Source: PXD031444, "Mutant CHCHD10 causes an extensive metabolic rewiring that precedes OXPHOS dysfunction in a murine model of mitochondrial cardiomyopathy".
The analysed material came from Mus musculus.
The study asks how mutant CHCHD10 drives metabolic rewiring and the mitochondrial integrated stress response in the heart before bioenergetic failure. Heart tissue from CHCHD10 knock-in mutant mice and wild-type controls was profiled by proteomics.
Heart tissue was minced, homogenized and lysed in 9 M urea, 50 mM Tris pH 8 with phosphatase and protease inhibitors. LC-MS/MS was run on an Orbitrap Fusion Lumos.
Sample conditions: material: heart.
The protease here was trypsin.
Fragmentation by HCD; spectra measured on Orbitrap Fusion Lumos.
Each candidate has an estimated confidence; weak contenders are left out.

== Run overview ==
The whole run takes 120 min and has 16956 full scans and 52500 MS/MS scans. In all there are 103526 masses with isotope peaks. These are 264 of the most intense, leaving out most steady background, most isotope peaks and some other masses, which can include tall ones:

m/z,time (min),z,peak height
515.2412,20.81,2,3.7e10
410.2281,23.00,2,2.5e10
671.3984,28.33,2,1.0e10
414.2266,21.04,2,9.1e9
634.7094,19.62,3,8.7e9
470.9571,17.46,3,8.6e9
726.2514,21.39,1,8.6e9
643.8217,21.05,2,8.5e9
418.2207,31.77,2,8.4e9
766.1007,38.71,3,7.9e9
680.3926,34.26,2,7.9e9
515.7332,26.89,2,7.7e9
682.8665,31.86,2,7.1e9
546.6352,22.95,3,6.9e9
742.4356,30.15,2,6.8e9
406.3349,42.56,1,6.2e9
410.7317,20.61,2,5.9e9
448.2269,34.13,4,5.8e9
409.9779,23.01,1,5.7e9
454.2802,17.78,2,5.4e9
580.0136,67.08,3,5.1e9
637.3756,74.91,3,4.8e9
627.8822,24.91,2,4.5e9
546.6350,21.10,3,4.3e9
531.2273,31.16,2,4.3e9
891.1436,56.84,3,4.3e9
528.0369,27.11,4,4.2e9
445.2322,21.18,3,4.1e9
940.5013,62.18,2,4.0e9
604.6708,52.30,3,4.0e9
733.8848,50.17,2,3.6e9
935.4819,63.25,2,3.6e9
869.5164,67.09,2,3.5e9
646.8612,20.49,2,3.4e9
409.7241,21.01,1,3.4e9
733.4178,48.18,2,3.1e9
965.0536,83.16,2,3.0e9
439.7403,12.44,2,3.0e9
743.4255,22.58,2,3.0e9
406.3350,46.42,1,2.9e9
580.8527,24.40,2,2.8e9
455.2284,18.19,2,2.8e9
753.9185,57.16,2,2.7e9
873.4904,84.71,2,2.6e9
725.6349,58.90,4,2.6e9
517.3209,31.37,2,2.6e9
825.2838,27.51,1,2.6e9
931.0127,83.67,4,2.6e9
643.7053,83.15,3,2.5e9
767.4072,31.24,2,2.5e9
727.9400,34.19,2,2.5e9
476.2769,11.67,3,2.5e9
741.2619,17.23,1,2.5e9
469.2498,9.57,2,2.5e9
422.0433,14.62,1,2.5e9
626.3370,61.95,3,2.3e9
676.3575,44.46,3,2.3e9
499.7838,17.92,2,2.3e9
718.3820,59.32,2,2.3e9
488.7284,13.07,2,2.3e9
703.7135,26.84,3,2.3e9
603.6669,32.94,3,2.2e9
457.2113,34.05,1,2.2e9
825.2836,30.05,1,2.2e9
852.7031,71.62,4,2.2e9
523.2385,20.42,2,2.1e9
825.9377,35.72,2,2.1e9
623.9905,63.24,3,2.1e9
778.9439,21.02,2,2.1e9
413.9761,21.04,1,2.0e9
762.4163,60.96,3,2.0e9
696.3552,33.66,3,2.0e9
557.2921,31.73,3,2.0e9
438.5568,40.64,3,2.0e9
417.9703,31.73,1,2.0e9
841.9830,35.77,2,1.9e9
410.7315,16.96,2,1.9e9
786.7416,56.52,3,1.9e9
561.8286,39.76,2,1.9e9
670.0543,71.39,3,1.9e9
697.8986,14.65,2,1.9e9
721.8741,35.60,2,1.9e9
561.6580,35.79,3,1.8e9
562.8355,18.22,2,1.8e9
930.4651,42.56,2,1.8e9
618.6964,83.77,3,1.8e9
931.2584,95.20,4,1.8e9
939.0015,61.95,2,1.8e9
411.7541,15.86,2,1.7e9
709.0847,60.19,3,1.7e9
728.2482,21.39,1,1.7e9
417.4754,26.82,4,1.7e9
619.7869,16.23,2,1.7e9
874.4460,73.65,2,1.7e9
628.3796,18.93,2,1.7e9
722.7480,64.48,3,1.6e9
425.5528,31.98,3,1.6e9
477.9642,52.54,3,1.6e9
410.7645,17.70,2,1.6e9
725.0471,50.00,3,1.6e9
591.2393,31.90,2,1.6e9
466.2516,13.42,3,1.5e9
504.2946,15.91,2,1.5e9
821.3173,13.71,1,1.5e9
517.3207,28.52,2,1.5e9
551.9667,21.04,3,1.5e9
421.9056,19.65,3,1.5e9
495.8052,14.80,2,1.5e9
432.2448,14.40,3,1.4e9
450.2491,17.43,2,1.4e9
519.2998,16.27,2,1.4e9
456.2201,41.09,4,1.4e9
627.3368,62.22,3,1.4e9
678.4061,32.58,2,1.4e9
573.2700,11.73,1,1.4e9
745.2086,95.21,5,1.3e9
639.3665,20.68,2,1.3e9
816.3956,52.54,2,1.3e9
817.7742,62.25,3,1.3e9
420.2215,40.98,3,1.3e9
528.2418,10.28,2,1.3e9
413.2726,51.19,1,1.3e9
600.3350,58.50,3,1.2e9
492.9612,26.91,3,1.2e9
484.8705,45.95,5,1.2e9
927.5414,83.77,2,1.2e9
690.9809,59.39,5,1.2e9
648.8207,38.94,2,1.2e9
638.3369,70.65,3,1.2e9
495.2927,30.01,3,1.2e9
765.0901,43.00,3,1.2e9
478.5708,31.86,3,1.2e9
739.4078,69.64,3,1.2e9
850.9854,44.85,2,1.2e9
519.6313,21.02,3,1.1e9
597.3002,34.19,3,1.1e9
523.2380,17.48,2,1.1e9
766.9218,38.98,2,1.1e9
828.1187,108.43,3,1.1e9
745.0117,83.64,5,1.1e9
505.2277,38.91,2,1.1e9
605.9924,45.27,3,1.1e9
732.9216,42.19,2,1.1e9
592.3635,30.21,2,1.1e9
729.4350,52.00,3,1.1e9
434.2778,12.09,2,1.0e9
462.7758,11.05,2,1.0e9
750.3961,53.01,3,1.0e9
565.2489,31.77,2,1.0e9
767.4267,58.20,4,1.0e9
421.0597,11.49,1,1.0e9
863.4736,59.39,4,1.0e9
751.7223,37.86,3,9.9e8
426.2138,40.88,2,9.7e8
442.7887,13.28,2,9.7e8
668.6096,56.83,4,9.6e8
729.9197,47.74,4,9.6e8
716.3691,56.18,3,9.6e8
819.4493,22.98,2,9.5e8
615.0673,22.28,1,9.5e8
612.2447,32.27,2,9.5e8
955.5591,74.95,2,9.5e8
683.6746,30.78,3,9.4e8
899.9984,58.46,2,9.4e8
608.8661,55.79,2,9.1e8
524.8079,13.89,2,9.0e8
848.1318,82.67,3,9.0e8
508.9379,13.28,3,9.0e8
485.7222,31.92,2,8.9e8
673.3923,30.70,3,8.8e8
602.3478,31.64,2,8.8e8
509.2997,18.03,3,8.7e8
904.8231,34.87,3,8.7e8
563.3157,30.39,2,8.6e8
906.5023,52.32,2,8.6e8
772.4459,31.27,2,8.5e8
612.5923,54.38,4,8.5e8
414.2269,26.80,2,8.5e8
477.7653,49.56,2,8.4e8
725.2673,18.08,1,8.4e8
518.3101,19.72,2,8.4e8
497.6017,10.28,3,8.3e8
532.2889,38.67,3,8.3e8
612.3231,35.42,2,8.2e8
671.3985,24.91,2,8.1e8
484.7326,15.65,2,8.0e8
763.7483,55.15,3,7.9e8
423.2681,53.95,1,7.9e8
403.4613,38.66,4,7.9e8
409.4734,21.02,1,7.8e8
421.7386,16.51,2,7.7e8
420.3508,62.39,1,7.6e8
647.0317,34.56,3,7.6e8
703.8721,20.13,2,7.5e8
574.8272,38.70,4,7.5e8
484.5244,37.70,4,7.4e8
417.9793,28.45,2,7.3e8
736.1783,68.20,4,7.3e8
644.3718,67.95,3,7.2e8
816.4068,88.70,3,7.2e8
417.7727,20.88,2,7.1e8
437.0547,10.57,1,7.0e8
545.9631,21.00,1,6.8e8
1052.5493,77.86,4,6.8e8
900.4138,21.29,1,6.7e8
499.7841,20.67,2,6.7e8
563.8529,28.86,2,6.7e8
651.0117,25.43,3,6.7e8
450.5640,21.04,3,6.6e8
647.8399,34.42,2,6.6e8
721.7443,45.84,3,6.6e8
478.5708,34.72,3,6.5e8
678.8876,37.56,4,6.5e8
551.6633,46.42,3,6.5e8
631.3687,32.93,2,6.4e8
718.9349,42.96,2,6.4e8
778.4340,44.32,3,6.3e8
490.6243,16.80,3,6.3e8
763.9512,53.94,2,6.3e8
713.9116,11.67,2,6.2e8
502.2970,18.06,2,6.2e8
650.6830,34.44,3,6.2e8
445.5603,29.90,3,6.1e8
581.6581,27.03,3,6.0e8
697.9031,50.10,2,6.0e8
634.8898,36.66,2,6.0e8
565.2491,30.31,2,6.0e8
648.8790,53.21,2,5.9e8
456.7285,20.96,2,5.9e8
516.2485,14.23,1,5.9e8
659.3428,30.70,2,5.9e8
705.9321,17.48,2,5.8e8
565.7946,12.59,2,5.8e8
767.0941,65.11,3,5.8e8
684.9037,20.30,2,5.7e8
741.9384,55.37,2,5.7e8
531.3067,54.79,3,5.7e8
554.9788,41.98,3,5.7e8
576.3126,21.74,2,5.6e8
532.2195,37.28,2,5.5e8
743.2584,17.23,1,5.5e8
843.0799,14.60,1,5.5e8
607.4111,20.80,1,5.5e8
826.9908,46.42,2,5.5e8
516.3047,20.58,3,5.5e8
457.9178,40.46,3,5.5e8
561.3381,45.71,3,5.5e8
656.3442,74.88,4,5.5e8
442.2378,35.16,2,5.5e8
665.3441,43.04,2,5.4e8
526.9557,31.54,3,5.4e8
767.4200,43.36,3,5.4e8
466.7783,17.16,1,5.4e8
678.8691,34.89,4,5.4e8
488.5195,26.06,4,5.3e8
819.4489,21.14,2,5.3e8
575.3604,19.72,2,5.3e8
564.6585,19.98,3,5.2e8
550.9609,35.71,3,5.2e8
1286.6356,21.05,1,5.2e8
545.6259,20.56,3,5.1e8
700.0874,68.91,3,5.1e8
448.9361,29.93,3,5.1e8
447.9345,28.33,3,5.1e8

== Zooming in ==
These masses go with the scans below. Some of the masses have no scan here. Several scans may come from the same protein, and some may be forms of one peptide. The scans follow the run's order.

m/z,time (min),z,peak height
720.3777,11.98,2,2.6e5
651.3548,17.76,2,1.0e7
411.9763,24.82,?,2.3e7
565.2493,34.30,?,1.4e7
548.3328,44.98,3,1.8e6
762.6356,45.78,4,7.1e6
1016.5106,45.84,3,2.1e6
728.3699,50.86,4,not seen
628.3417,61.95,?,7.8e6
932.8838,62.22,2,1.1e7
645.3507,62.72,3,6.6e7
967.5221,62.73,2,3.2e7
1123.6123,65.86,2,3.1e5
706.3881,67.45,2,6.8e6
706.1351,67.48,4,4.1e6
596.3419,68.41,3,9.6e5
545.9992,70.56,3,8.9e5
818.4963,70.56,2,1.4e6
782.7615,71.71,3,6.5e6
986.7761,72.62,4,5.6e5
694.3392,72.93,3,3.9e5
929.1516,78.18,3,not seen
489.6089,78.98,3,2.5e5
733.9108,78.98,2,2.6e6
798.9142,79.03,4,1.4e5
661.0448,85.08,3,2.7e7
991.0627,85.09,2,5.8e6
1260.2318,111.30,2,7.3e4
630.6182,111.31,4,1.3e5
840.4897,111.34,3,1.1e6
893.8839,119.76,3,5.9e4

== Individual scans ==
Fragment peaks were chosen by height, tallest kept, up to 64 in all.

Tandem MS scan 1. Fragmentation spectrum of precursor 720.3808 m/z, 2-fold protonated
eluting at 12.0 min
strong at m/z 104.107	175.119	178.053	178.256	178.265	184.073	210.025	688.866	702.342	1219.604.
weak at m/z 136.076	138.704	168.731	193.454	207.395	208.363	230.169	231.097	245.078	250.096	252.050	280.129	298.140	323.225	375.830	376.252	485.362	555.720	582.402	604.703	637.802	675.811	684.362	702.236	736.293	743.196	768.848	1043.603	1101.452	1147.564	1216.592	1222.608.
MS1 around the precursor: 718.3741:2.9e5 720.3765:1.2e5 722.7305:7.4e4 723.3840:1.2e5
Possible identities: no peptide assigned

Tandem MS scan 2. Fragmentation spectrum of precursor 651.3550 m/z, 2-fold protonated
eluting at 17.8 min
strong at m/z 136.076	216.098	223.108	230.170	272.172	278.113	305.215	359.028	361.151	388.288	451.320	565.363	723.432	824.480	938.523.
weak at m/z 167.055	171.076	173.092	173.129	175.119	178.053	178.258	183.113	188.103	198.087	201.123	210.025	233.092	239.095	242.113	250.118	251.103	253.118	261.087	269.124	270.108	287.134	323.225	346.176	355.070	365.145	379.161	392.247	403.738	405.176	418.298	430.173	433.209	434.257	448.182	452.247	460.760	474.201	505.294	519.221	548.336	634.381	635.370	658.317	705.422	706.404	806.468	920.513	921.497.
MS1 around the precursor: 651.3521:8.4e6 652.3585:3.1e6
Possible identities:
#1 LSYNTASNK(+304.21) (confidence 99%)
Protein: Large ribosomal subunit protein eL34 (Rpl34, Q9D1R9)
Ion assignments: 451.320 y1, 565.363 y2, 723.432 y4, 824.480 y5, 938.523 y6, 201.123 b2, 548.336 y2-NH3, 634.381 y3-H2O, 635.370 y3-NH3, 705.422 y4-H2O, 706.404 y4-NH3, 806.468 y5-H2O, 403.738 y5-H2O 2+, 920.513 y6-H2O, 921.497 y6-NH3, 460.760 y6-H2O 2+, 183.113 b2-H2O, 346.176 b3-H2O, 173.129 a2, 173.092 int. TA, 188.103 int. NT-CO, 198.087 int. NT-H2O, 216.098 int. NT, 223.108 int. SY-CO, 233.092 int. SY-H2O, 250.118 int. YN-CO, 251.103 int. SY, 269.124 int. NTA-H2O, 278.113 int. YN, 287.134 int. NTA, 361.151 int. YNT-H2O, 365.145 int. SYN, 379.161 int. YNT, 136.076 imm Y, 305.215 tag ion

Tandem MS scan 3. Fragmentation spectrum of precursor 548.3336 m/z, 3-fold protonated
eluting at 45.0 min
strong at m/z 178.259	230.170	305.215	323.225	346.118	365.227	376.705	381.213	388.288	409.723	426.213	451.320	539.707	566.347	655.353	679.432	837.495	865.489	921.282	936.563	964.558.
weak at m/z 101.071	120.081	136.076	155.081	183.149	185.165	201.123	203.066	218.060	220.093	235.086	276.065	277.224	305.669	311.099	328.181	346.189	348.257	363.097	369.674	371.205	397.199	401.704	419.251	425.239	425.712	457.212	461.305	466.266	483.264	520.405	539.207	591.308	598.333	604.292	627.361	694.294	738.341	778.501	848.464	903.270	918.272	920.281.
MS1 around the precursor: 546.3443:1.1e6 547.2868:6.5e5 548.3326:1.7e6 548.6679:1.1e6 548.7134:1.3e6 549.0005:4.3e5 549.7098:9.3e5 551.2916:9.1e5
Possible identities:
#1 VRDVQGPLVLDK(+304.21) (confidence 99%)
Protein: Complex I intermediate-associated protein 30, mitochondrial (Ndufaf1, Q9CWX2)
Ion assignments: 451.320 y1, 566.347 y2, 679.432 y3, 778.501 y4, 371.205 b3, 598.333 b5, 655.353 b6, 328.181 b6 2+, 376.705 b7 2+, 865.489 b8, 964.558 b9, 120.081 b2-NH3 2+, 848.464 b8-NH3, 627.361 a6, 837.495 a8, 936.563 a9, 101.071 imm Q, 305.215 tag ion

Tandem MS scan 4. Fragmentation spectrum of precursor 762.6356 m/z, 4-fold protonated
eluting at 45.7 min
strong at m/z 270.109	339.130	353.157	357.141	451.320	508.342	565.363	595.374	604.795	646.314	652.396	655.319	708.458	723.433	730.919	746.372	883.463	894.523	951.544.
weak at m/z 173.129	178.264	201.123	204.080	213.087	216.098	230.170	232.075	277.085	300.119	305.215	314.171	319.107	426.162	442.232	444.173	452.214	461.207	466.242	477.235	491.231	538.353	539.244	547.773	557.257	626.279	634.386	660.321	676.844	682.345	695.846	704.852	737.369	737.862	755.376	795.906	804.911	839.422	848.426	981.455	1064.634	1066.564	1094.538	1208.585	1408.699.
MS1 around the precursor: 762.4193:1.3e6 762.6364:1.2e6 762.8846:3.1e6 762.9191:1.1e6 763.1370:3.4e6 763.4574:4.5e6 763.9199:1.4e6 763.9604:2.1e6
Possible identities:
#1 TNHIGHTGYLNTVTVSPDGSLC(+57.02)ASGGK(+304.21) (confidence 99%)
Protein: Small ribosomal subunit protein RACK1 (Rack1, P68040)
Ion assignments: 451.320 y1, 508.342 y2, 565.363 y3, 652.396 y4, 723.433 y5, 883.463 y6, 442.232 y6 2+, 676.844 y11 2+, 737.369 y26 4+, 216.098 b2, 353.157 b3, 466.242 b4, 660.321 b6, 981.455 b9, 491.231 b9 2+, 1094.538 b10, 547.773 b10 2+, 1208.585 b11, 604.795 b11 2+, 655.319 b12 2+, 1408.699 b13, 704.852 b13 2+, 755.376 b14 2+, 804.911 b15 2+, 848.426 b16 2+, 634.386 y4-H2O, 646.314 b12-H2O 2+, 695.846 b13-H2O 2+, 746.372 b14-H2O 2+, 795.906 b15-H2O 2+, 839.422 b16-H2O 2+, 173.129 int. TV-CO, 201.123 int. TV, 204.080 int. C(+57.02)A-CO, 213.087 int. PD, 232.075 int. C(+57.02)A, 270.109 int. PDG, 300.119 int. SPD, 319.107 int. C(+57.02)AS, 357.141 int. SPDG, 305.215 tag ion

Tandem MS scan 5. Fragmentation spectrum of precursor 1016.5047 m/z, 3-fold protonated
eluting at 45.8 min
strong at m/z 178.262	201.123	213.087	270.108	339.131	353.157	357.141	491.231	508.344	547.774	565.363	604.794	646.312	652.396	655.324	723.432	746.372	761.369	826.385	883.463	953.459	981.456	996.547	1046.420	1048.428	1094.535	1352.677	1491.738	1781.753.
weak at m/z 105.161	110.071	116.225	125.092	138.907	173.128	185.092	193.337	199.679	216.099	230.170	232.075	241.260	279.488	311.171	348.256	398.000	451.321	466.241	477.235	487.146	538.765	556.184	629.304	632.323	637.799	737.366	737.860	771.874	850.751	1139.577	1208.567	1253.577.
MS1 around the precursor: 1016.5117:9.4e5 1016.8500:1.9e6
Same neutral mass as scan 4, in a different charge state and at about the same time. The peaks in common include scan 4's b11 2+, b12 2+, y1, y2, y3, y4, y5 and y6.
Possible identities:
#1 TNHIGHTGYLNTVTVSPDGSLC(+57.02)ASGGK(+304.21) (confidence 90%)
Protein: Small ribosomal subunit protein RACK1 (Rack1, P68040)
Ion assignments: 451.321 y1, 508.344 y2, 565.363 y3, 652.396 y4, 723.432 y5, 883.463 y6, 996.547 y7, 1352.677 y11, 216.099 b2, 353.157 b3, 466.241 b4, 761.369 b7, 981.456 b9, 491.231 b9 2+, 1094.535 b10, 547.774 b10 2+, 604.794 b11 2+, 655.324 b12 2+, 538.765 b10-H2O 2+, 646.312 b12-H2O 2+, 1491.738 b14-H2O, 746.372 b14-H2O 2+, 953.459 a9, 173.128 int. TV-CO, 185.092 int. SP, 201.123 int. TV, 213.087 int. PD, 232.075 int. C(+57.02)A, 270.108 int. PDG, 357.141 int. SPDG, 110.071 imm H

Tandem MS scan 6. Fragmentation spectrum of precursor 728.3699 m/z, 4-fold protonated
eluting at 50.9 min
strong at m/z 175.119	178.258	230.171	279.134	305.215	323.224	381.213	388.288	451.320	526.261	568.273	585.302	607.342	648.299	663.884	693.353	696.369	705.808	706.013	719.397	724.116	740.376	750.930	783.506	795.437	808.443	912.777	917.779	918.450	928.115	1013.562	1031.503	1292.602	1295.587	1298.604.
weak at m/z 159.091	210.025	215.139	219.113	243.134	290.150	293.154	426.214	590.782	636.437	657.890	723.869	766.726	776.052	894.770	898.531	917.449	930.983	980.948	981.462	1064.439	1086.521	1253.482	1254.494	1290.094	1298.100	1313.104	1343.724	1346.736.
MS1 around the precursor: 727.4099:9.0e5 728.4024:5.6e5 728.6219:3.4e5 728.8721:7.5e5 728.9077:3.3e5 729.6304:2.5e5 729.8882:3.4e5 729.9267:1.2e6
Possible identities:
#1 (+304.21)-WSDRSDEDDWSK(+304.21)PLPPSER (confidence 99%)
Protein: ATP-dependent RNA helicase DDX3Y (Ddx3y, Q62095)
Ion assignments: 175.119 y1, 585.302 y5, 293.154 y5 2+, 795.437 y7, 657.890 y9 2+, 750.930 y10 2+, 808.443 y11 2+, 1031.503 y15 2+, 693.353 b3, 526.261 b6 2+, 590.782 b7 2+, 1295.587 b8, 648.299 b8 2+, 705.808 b9 2+, 706.013 b12 3+, 776.052 b14 3+, 912.777 b18 3+, 568.273 y5-NH3, 723.869 parent-H2O 4+, 724.116 parent-NH3 4+, 159.091 imm W, 305.215 tag ion

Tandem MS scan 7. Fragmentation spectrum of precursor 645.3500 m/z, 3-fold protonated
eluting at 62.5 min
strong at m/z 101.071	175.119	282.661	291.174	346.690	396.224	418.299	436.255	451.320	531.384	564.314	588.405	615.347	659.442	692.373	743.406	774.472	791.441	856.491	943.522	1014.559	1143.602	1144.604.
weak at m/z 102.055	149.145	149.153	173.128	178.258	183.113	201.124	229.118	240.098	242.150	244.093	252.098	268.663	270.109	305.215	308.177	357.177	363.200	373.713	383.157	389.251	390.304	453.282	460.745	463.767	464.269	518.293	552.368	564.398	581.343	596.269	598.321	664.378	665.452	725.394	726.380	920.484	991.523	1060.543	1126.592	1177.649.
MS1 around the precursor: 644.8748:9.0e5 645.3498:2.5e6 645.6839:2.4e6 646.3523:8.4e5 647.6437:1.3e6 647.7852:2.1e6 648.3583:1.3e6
Possible identities:
#1 (+304.21)-MQQVEASLQPETLR (confidence 99%)
Protein: Serine (or cysteine) peptidase inhibitor, clade A, member 3K (Serpina3k, A0A0R4J0I1) (or a close relative)
Ion assignments: 175.119 y1, 389.251 y3, 518.293 y4, 615.347 y5, 308.177 y5 2+, 743.406 y6, 856.491 y7, 943.522 y8, 1014.559 y9, 1143.602 y10, 436.255 b1, 564.314 b2, 692.373 b3, 791.441 b4, 920.484 b5, 991.523 b6, 598.321 y5-NH3, 725.394 y6-H2O, 726.380 y6-NH3, 363.200 y6-H2O 2+, 1060.543 b7-H2O, 664.378 a3, 173.128 int. SL-CO, 183.113 int. SL-H2O, 201.124 int. SL, 229.118 int. VE, 242.150 int. LQ, 357.177 int. QVE, 101.071 imm Q, 102.055 imm E, 305.215 tag ion, 1144.604 y10 M+1

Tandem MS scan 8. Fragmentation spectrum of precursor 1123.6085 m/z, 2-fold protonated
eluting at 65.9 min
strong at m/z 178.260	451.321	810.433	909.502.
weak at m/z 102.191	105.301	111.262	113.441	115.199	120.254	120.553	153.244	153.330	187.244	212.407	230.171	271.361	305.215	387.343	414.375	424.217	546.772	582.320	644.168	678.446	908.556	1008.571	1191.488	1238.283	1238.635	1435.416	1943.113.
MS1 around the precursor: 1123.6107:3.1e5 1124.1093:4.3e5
Possible identities:
#1 (+304.21)-GGYVEVVNMDAEVQK(+304.21) (confidence 90%)
Protein: Alanine aminotransferase 1 (Gpt, Q8QZR5)
Ion assignments: 451.321 y1, 678.446 y3, 1238.635 y8, 582.320 b3, 810.433 b5, 909.502 b6, 1008.571 b7, 305.215 tag ion

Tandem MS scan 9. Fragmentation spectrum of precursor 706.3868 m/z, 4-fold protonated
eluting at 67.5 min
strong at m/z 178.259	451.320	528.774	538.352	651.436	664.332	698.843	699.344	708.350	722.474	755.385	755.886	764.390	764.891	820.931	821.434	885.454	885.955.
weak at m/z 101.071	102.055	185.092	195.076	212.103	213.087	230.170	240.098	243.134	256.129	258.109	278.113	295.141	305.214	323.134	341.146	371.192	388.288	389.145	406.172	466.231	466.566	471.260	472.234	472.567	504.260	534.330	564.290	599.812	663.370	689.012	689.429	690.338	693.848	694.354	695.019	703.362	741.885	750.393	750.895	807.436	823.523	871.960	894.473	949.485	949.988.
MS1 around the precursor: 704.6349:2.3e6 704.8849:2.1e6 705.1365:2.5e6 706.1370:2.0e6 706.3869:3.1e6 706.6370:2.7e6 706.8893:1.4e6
Possible identities:
#1 (+304.21)-LRDHDDAAESLIEQTTALSK(+304.21) via the M+1 peak (confidence 99%)
Protein: FGFR1 oncogene partner 2 homolog (Fgfr1op2, Q9CRA9)
Ion assignments: 451.320 y1, 538.352 y2, 651.436 y3, 722.474 y4, 823.523 y5, 689.429 b3, 471.260 b5 2+, 528.774 b6 2+, 564.290 b7 2+, 599.812 b8 2+, 664.332 b9 2+, 472.234 b10 3+, 764.390 b11 2+, 820.931 b12 2+, 885.454 b13 2+, 949.485 b14 2+, 698.843 b10-H2O 2+, 755.385 b11-H2O 2+, 240.098 int. EQ-H2O, 243.134 int. IE, 258.109 int. EQ, 371.192 int. IEQ, 101.071 imm Q, 102.055 imm E, 305.214 tag ion, 472.567 b10 3+ M+1, 699.344 b10-H2O 2+ M+1, 755.886 b11-H2O 2+ M+1, 764.891 b11 2+ M+1, 821.434 b12 2+ M+1, 885.955 b13 2+ M+1, 949.988 b14 2+ M+1

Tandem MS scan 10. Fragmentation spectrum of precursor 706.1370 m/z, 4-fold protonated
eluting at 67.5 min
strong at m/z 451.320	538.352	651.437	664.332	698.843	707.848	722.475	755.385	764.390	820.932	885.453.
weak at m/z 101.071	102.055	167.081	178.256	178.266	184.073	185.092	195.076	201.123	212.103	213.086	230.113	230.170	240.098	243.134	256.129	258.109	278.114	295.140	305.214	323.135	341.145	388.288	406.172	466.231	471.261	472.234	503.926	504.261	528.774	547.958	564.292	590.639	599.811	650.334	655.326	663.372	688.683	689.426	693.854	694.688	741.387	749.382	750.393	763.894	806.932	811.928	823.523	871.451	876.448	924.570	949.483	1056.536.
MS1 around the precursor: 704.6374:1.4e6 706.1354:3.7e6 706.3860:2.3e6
Possible identities:
#1 (+304.21)-LRDHDDAAESLIEQTTALSK(+304.21) (confidence 99%)
Protein: FGFR1 oncogene partner 2 homolog (Fgfr1op2, Q9CRA9)
Ion assignments: 451.320 y1, 538.352 y2, 651.437 y3, 722.475 y4, 823.523 y5, 924.570 y6, 689.426 b3, 471.261 b5 2+, 1056.536 b6, 528.774 b6 2+, 564.292 b7 2+, 599.811 b8 2+, 664.332 b9 2+, 707.848 b10 2+, 472.234 b10 3+, 764.390 b11 2+, 820.932 b12 2+, 885.453 b13 2+, 590.639 b13 3+, 949.483 b14 2+, 655.326 b9-H2O 2+, 698.843 b10-H2O 2+, 755.385 b11-H2O 2+, 811.928 b12-H2O 2+, 876.448 b13-H2O 2+, 201.123 int. SL, 212.103 int. QT-H2O, 230.113 int. QT, 240.098 int. EQ-H2O, 243.134 int. IE, 258.109 int. EQ, 101.071 imm Q, 102.055 imm E, 305.214 tag ion

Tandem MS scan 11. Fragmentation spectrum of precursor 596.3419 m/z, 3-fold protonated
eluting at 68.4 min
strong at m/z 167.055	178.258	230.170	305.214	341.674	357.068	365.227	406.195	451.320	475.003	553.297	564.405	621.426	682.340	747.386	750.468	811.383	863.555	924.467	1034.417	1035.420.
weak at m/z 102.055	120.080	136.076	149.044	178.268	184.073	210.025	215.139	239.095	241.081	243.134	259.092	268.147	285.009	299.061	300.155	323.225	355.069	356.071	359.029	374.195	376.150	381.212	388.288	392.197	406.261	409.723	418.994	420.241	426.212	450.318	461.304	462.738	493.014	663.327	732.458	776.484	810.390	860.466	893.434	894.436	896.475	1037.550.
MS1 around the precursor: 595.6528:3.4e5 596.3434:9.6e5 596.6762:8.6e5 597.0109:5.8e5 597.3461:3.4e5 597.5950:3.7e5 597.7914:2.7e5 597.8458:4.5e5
Possible identities:
#1 (+304.21)-TM(+15.99)EEILEGLK(+304.21) (confidence 99%)
Protein: Serine (or cysteine) peptidase inhibitor, clade A, member 3K (Serpina3k, A0A0R4J0I1)
Ion assignments: 451.320 y1, 564.405 y2, 621.426 y3, 750.468 y4, 863.555 y5, 406.261 b1, 553.297 b2, 682.340 b3, 811.383 b4, 924.467 b5, 1037.550 b6, 732.458 y4-H2O, 747.386 b4-CH4SO, 860.466 b5-CH4SO, 896.475 a5, 215.139 int. EI-CO, 241.081 int. EE-H2O, 243.134 int. EI, 259.092 int. EE, 300.155 int. LEG, 102.055 imm E, 305.214 tag ion

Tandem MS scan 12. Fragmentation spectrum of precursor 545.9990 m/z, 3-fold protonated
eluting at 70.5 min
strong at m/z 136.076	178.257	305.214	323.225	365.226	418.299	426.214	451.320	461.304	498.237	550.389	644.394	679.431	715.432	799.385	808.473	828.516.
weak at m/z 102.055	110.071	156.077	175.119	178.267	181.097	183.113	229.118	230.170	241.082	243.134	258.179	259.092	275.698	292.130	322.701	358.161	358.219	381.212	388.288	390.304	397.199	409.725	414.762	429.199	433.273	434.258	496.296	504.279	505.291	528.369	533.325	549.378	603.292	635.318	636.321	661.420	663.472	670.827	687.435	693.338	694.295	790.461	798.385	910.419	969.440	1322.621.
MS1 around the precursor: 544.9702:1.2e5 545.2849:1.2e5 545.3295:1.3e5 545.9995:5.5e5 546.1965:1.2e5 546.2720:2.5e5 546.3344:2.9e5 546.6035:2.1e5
Possible identities:
#1 (+304.21)-LPEAIEEVK(+304.21) (confidence 99%)
Protein: Glyoxylate reductase/hydroxypyruvate reductase (Grhpr, Q91Z53)
Ion assignments: 451.320 y1, 550.389 y2, 275.698 y2 2+, 679.431 y3, 808.473 y4, 418.299 b1, 644.394 b3, 715.432 b4, 828.516 b5, 661.420 y3-H2O, 790.461 y4-H2O, 390.304 a1, 687.435 a4, 229.118 int. EV, 241.082 int. EE-H2O, 243.134 int. IE, 259.092 int. EE, 358.161 int. EEV, 102.055 imm E, 305.214 tag ion

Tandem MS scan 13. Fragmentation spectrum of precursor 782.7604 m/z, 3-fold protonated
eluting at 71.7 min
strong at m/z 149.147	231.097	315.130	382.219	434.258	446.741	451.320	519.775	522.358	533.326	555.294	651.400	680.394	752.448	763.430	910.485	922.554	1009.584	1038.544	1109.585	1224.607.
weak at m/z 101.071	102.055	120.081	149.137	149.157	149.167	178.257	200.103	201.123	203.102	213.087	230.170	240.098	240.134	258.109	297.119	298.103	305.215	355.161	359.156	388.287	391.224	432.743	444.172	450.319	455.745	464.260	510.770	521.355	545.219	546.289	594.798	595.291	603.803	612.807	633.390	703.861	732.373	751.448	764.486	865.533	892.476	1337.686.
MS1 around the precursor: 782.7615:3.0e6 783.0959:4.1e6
Possible identities:
#1 (+304.21)-EVFTEQADLSGITEAK(+304.21) (confidence 99%)
Protein: Serine (or cysteine) peptidase inhibitor, clade A, member 3K (Serpina3k, A0A0R4J0I1)
Ion assignments: 451.320 y1, 522.358 y2, 651.400 y3, 752.448 y4, 865.533 y5, 922.554 y6, 1009.584 y7, 434.258 b1, 533.326 b2, 680.394 b3, 910.485 b5, 1038.544 b6, 1109.585 b7, 1224.607 b8, 1337.686 b9, 633.390 y3-H2O, 763.430 b4-H2O, 892.476 b5-H2O, 200.103 int. QA, 201.123 int. LS, 203.102 int. TE-CO, 213.087 int. TE-H2O, 231.097 int. TE, 240.098 int. EQ-H2O, 258.109 int. EQ, 315.130 int. QAD, 359.156 int. TEQ, 444.172 int. EQAD, 101.071 imm Q, 102.055 imm E, 120.081 imm F, 305.215 tag ion

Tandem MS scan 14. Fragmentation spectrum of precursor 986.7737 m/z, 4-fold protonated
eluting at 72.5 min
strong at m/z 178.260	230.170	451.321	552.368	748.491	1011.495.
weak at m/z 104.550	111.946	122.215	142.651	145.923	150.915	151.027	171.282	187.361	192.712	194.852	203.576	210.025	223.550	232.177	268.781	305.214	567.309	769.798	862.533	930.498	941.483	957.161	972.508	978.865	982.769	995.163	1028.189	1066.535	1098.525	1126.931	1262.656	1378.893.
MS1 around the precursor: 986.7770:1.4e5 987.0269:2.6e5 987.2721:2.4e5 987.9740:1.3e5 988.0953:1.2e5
Possible identities:
#1 (+304.21)-FDSLEDSPEEREPLQK(+304.21)FPDDVNPVTK(+304.21) (confidence 90%)
Protein: Succinate dehydrogenase assembly factor 4, mitochondrial (Sdhaf4, Q8BTE0)
Ion assignments: 451.321 y1, 552.368 y2, 748.491 y4, 862.533 y5, 567.309 b2, 1011.495 b6, 1098.525 b7, 995.163 b20 3+, 1028.189 b21 3+, 305.214 tag ion

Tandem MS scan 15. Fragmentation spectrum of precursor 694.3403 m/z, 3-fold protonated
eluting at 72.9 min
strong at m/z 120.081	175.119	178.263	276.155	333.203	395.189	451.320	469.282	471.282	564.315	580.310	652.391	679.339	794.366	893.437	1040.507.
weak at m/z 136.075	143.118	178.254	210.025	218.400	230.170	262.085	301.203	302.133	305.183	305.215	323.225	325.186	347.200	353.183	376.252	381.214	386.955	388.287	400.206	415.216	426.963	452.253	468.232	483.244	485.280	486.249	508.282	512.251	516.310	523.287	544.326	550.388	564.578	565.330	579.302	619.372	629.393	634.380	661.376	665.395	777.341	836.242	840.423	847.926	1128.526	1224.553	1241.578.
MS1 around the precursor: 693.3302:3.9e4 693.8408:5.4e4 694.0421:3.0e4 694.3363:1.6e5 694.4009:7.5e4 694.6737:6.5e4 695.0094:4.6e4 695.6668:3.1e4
Possible identities: no confident match

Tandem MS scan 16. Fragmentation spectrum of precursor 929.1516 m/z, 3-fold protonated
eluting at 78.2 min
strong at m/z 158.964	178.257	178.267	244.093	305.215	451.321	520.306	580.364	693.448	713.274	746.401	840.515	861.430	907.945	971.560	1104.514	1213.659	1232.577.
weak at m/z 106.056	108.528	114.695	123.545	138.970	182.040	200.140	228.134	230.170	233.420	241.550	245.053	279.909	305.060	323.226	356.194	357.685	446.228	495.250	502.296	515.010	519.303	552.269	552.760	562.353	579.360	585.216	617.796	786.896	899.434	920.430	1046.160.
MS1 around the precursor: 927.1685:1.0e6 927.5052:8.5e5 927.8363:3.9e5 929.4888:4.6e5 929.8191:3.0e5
Possible identities:
#1 (+304.21)-SQPEDQDQINIGNAMFIEK(+304.21) (confidence 99%)
Protein: Serine (or cysteine) peptidase inhibitor, clade A, member 3K (Serpina3k, A0A0R4J0I1) (or a close relative)
Ion assignments: 451.321 y1, 580.364 y2, 693.448 y3, 840.515 y4, 971.560 y5, 1213.659 y8, 520.306 b2, 746.401 b4, 861.430 b5, 1104.514 b7, 1232.577 b8, 562.353 y2-H2O, 502.296 b2-H2O, 200.140 int. IN-CO, 228.134 int. IN, 244.093 int. DQ, 356.194 int. QIN, 585.216 int. PEDQD, 713.274 int. PEDQDQ, 305.215 tag ion

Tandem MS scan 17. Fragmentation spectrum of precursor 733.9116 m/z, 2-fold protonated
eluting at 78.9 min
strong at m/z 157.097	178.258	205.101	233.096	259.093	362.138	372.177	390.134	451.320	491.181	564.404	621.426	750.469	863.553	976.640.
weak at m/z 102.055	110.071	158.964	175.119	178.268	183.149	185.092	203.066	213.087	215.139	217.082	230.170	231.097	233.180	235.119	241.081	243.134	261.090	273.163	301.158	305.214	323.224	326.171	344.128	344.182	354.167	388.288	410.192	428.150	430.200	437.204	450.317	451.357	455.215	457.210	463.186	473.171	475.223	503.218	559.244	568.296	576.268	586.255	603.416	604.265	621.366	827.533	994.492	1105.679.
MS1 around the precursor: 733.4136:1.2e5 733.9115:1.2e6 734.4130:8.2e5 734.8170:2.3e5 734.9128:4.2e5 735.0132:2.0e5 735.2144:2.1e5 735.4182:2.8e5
Against scan 11, this peptide measures about 320.20 Da lighter. Shared peaks include scan 11's y1, y2, y3, y4 and y5. Shifted by that mass: scan 11's b2 to 233.096, b3 to 362.138, b4 to 491.181, b5 to 604.265.
Possible identities:
#1 TMEEILEGLK(+304.21) (confidence 99%)
Protein: Serine (or cysteine) peptidase inhibitor, clade A, member 3K (Serpina3k, A0A0R4J0I1)
Ion assignments: 451.320 y1, 564.404 y2, 621.426 y3, 750.469 y4, 863.553 y5, 976.640 y6, 1105.679 y7, 233.096 b2, 362.138 b3, 491.181 b4, 604.265 b5, 603.416 y3-H2O, 344.128 b3-H2O, 473.171 b4-H2O, 586.255 b5-H2O, 205.101 a2, 463.186 a4, 576.268 a5, 215.139 int. EI-CO, 231.097 int. EE-CO, 241.081 int. EE-H2O, 243.134 int. EI, 259.093 int. EE, 261.090 int. ME, 354.167 int. EEI-H2O, 372.177 int. EEI, 390.134 int. MEE, 503.218 int. MEEI, 102.055 imm E, 305.214 tag ion

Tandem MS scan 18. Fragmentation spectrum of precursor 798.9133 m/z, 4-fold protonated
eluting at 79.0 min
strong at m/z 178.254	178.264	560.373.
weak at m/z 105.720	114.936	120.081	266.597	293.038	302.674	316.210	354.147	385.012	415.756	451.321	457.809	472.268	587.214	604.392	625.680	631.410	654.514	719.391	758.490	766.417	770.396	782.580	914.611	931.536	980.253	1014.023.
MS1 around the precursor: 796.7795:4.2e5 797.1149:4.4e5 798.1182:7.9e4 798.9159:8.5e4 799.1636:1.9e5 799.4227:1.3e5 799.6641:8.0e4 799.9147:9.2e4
Possible identities:
#1 (+304.21)-AALAQAADC(+57.02)EVEQWNSDDPIPRK(+304.21) (confidence 60%)
Protein: Glyoxylate reductase/hydroxypyruvate reductase (Grhpr, Q91Z53), if the peptide is right
Ion assignments: 451.321 y1, 914.611 y5, 457.809 y5 2+, 766.417 y10 2+, 560.373 b3, 631.410 b4

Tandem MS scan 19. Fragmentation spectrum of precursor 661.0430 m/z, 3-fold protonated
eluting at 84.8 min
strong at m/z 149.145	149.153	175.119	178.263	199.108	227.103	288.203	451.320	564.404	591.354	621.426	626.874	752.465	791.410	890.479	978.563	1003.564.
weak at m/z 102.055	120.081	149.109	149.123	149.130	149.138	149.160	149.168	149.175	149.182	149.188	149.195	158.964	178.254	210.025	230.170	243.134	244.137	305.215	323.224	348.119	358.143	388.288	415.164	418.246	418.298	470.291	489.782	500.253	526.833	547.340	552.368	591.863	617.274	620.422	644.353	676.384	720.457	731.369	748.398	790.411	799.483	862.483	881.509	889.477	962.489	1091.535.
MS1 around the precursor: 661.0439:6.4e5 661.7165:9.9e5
Possible identities:
#1 (+304.21)-LEEDVLPEMGIK(+304.21) (confidence 99%)
Protein: Serine (or cysteine) peptidase inhibitor, clade A, member 3K (Serpina3k, A0A0R4J0I1)
Ion assignments: 451.320 y1, 564.404 y2, 621.426 y3, 752.465 y4, 881.509 y5, 978.563 y6, 489.782 y6 2+, 418.298 b1, 547.340 b2, 676.384 b3, 791.410 b4, 890.479 b5, 1003.564 b6, 862.483 a5, 199.108 int. PE-CO, 227.103 int. PE, 358.143 int. PEM, 415.164 int. PEMG, 102.055 imm E, 305.215 tag ion

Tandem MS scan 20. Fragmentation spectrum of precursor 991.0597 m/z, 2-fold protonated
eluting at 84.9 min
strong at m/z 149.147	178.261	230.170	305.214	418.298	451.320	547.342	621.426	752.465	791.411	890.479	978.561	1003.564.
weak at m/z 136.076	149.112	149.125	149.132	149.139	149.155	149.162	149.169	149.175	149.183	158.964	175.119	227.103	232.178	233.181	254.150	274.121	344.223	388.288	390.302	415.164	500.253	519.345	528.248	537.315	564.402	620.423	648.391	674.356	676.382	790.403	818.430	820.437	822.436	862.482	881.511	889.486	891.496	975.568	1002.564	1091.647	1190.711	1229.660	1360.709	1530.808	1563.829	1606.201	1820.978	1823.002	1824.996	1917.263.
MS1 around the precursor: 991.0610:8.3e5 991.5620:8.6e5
The same neutral mass as scan 19, in a different charge state and at about the same time. Shared peaks include that scan's b5, b6, y1, y2, y3, y4, y5 and y6.
Possible identities:
#1 (+304.21)-LEEDVLPEMGIK(+304.21) (confidence 99%)
Protein: Serine (or cysteine) peptidase inhibitor, clade A, member 3K (Serpina3k, A0A0R4J0I1)
Ion assignments: 451.320 y1, 564.402 y2, 621.426 y3, 752.465 y4, 881.511 y5, 978.561 y6, 1091.647 y7, 1190.711 y8, 1563.829 y11, 418.298 b1, 547.342 b2, 676.382 b3, 791.411 b4, 890.479 b5, 1003.564 b6, 1229.660 b8, 1360.709 b9, 1530.808 b11, 390.302 a1, 519.345 a2, 648.391 a3, 862.482 a5, 975.568 a6, 227.103 int. PE, 415.164 int. PEMG, 528.248 int. PEMGI, 305.214 tag ion

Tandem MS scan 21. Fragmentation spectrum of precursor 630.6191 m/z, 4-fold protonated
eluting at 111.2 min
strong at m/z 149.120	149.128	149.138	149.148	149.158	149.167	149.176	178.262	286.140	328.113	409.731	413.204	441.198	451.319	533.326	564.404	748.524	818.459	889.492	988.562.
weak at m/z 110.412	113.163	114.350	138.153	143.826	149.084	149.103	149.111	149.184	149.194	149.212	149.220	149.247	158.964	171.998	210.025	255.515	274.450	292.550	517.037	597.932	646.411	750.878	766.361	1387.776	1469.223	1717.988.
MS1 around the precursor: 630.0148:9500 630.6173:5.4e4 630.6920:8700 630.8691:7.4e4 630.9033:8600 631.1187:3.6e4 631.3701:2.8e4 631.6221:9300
Possible identities:
#1 (+304.21)-EVLGDAVPDDILTEAILK(+304.21) (confidence 90%)
Protein: HBS1-like protein (Hbs1l, Q69ZS7)
Ion assignments: 451.319 y1, 564.404 y2, 748.524 y4, 533.326 b2, 646.411 b3, 818.459 b5, 889.492 b6, 988.562 b7, 286.140 int. LGD, 328.113 int. PDD, 441.198 int. PDDI

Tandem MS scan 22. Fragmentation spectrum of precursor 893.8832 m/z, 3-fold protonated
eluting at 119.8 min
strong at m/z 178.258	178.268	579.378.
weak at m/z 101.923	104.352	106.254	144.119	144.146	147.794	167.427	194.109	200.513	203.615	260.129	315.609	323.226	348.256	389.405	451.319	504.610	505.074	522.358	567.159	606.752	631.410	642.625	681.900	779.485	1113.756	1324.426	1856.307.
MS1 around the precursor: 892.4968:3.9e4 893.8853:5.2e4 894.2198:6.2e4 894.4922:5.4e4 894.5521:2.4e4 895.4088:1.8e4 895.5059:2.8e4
Possible identities:
#1 (+304.21)-NIVFSPLSISAALALVSLGAK(+304.21) (confidence 75%)
#2 (+304.21)-NIVFSPLSISAALAIVSLGAK(+304.21) (confidence 15%)
I/L variants: identical fragment masses.
Protein: Serine (or cysteine) peptidase inhibitor, clade A, member 3K (Serpina3k, A0A0R4J0I1) (or a close relative)
Ion assignments for the first candidate: 451.319 y1, 522.358 y2, 579.378 y3, 779.485 y5, 631.410 b3

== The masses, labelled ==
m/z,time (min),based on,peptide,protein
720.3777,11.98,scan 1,unknown,-
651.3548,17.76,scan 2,LSYNTASNK(+304.21),Rpl34
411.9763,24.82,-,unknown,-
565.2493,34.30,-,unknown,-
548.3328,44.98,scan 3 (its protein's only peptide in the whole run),VRDVQGPLVLDK(+304.21),Ndufaf1 (rests on one peptide)
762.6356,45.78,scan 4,TNHIGHTGYLNTVTVSPDGSLC(+57.02)ASGGK(+304.21),Rack1
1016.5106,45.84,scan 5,TNHIGHTGYLNTVTVSPDGSLC(+57.02)ASGGK(+304.21),Rack1
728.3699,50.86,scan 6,(+304.21)-WSDRSDEDDWSK(+304.21)PLPPSER,Ddx3y
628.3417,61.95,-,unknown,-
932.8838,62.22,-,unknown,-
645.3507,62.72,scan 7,(+304.21)-MQQVEASLQPETLR,Serpina3k (or a close relative)
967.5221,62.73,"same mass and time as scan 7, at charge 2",(+304.21)-MQQVEASLQPETLR,Serpina3k (or a close relative)
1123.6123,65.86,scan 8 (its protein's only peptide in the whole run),(+304.21)-GGYVEVVNMDAEVQK(+304.21),Gpt (rests on one peptide)
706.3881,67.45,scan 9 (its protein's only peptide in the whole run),(+304.21)-LRDHDDAAESLIEQTTALSK(+304.21) via the M+1 peak,Fgfr1op2 (rests on one peptide)
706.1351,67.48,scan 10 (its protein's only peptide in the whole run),(+304.21)-LRDHDDAAESLIEQTTALSK(+304.21),Fgfr1op2 (rests on one peptide)
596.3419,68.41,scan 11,(+304.21)-TM(+15.99)EEILEGLK(+304.21),Serpina3k
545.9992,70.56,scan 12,(+304.21)-LPEAIEEVK(+304.21),Grhpr
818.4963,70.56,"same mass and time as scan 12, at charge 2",(+304.21)-LPEAIEEVK(+304.21),Grhpr
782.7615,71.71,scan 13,(+304.21)-EVFTEQADLSGITEAK(+304.21),Serpina3k
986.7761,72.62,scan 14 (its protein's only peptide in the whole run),(+304.21)-FDSLEDSPEEREPLQK(+304.21)FPDDVNPVTK(+304.21),Sdhaf4 (rests on one peptide)
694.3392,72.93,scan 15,unknown,-
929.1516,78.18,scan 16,(+304.21)-SQPEDQDQINIGNAMFIEK(+304.21),Serpina3k (or a close relative)
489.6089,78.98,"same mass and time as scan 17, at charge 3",TMEEILEGLK(+304.21),Serpina3k
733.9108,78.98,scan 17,TMEEILEGLK(+304.21),Serpina3k
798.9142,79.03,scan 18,(+304.21)-AALAQAADC(+57.02)EVEQWNSDDPIPRK(+304.21) (uncertain),"Grhpr, if the peptide is right"
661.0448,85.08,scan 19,(+304.21)-LEEDVLPEMGIK(+304.21),Serpina3k
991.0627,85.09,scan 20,(+304.21)-LEEDVLPEMGIK(+304.21),Serpina3k
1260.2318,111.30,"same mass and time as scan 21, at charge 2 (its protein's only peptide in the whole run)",(+304.21)-EVLGDAVPDDILTEAILK(+304.21),Hbs1l (rests on one peptide)
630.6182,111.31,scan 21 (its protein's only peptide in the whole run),(+304.21)-EVLGDAVPDDILTEAILK(+304.21),Hbs1l (rests on one peptide)
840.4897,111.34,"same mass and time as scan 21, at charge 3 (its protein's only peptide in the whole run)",(+304.21)-EVLGDAVPDDILTEAILK(+304.21),Hbs1l (rests on one peptide)
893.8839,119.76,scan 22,(+304.21)-NIVFSPLSISAALALVSLGAK(+304.21) (I or L uncertain),Serpina3k (or a close relative)

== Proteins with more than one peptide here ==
- Scans 7, 11, 13, 16, 17, 19, 20 and 22: 6 peptides of Serine (or cysteine) peptidase inhibitor, clade A, member 3K (Serpina3k, A0A0R4J0I1). These scans cover residues 71-91, 94-103, 126-144, 283-296 and 323-350 of its 418 residues. 3 of the peptides could also come from a close relative.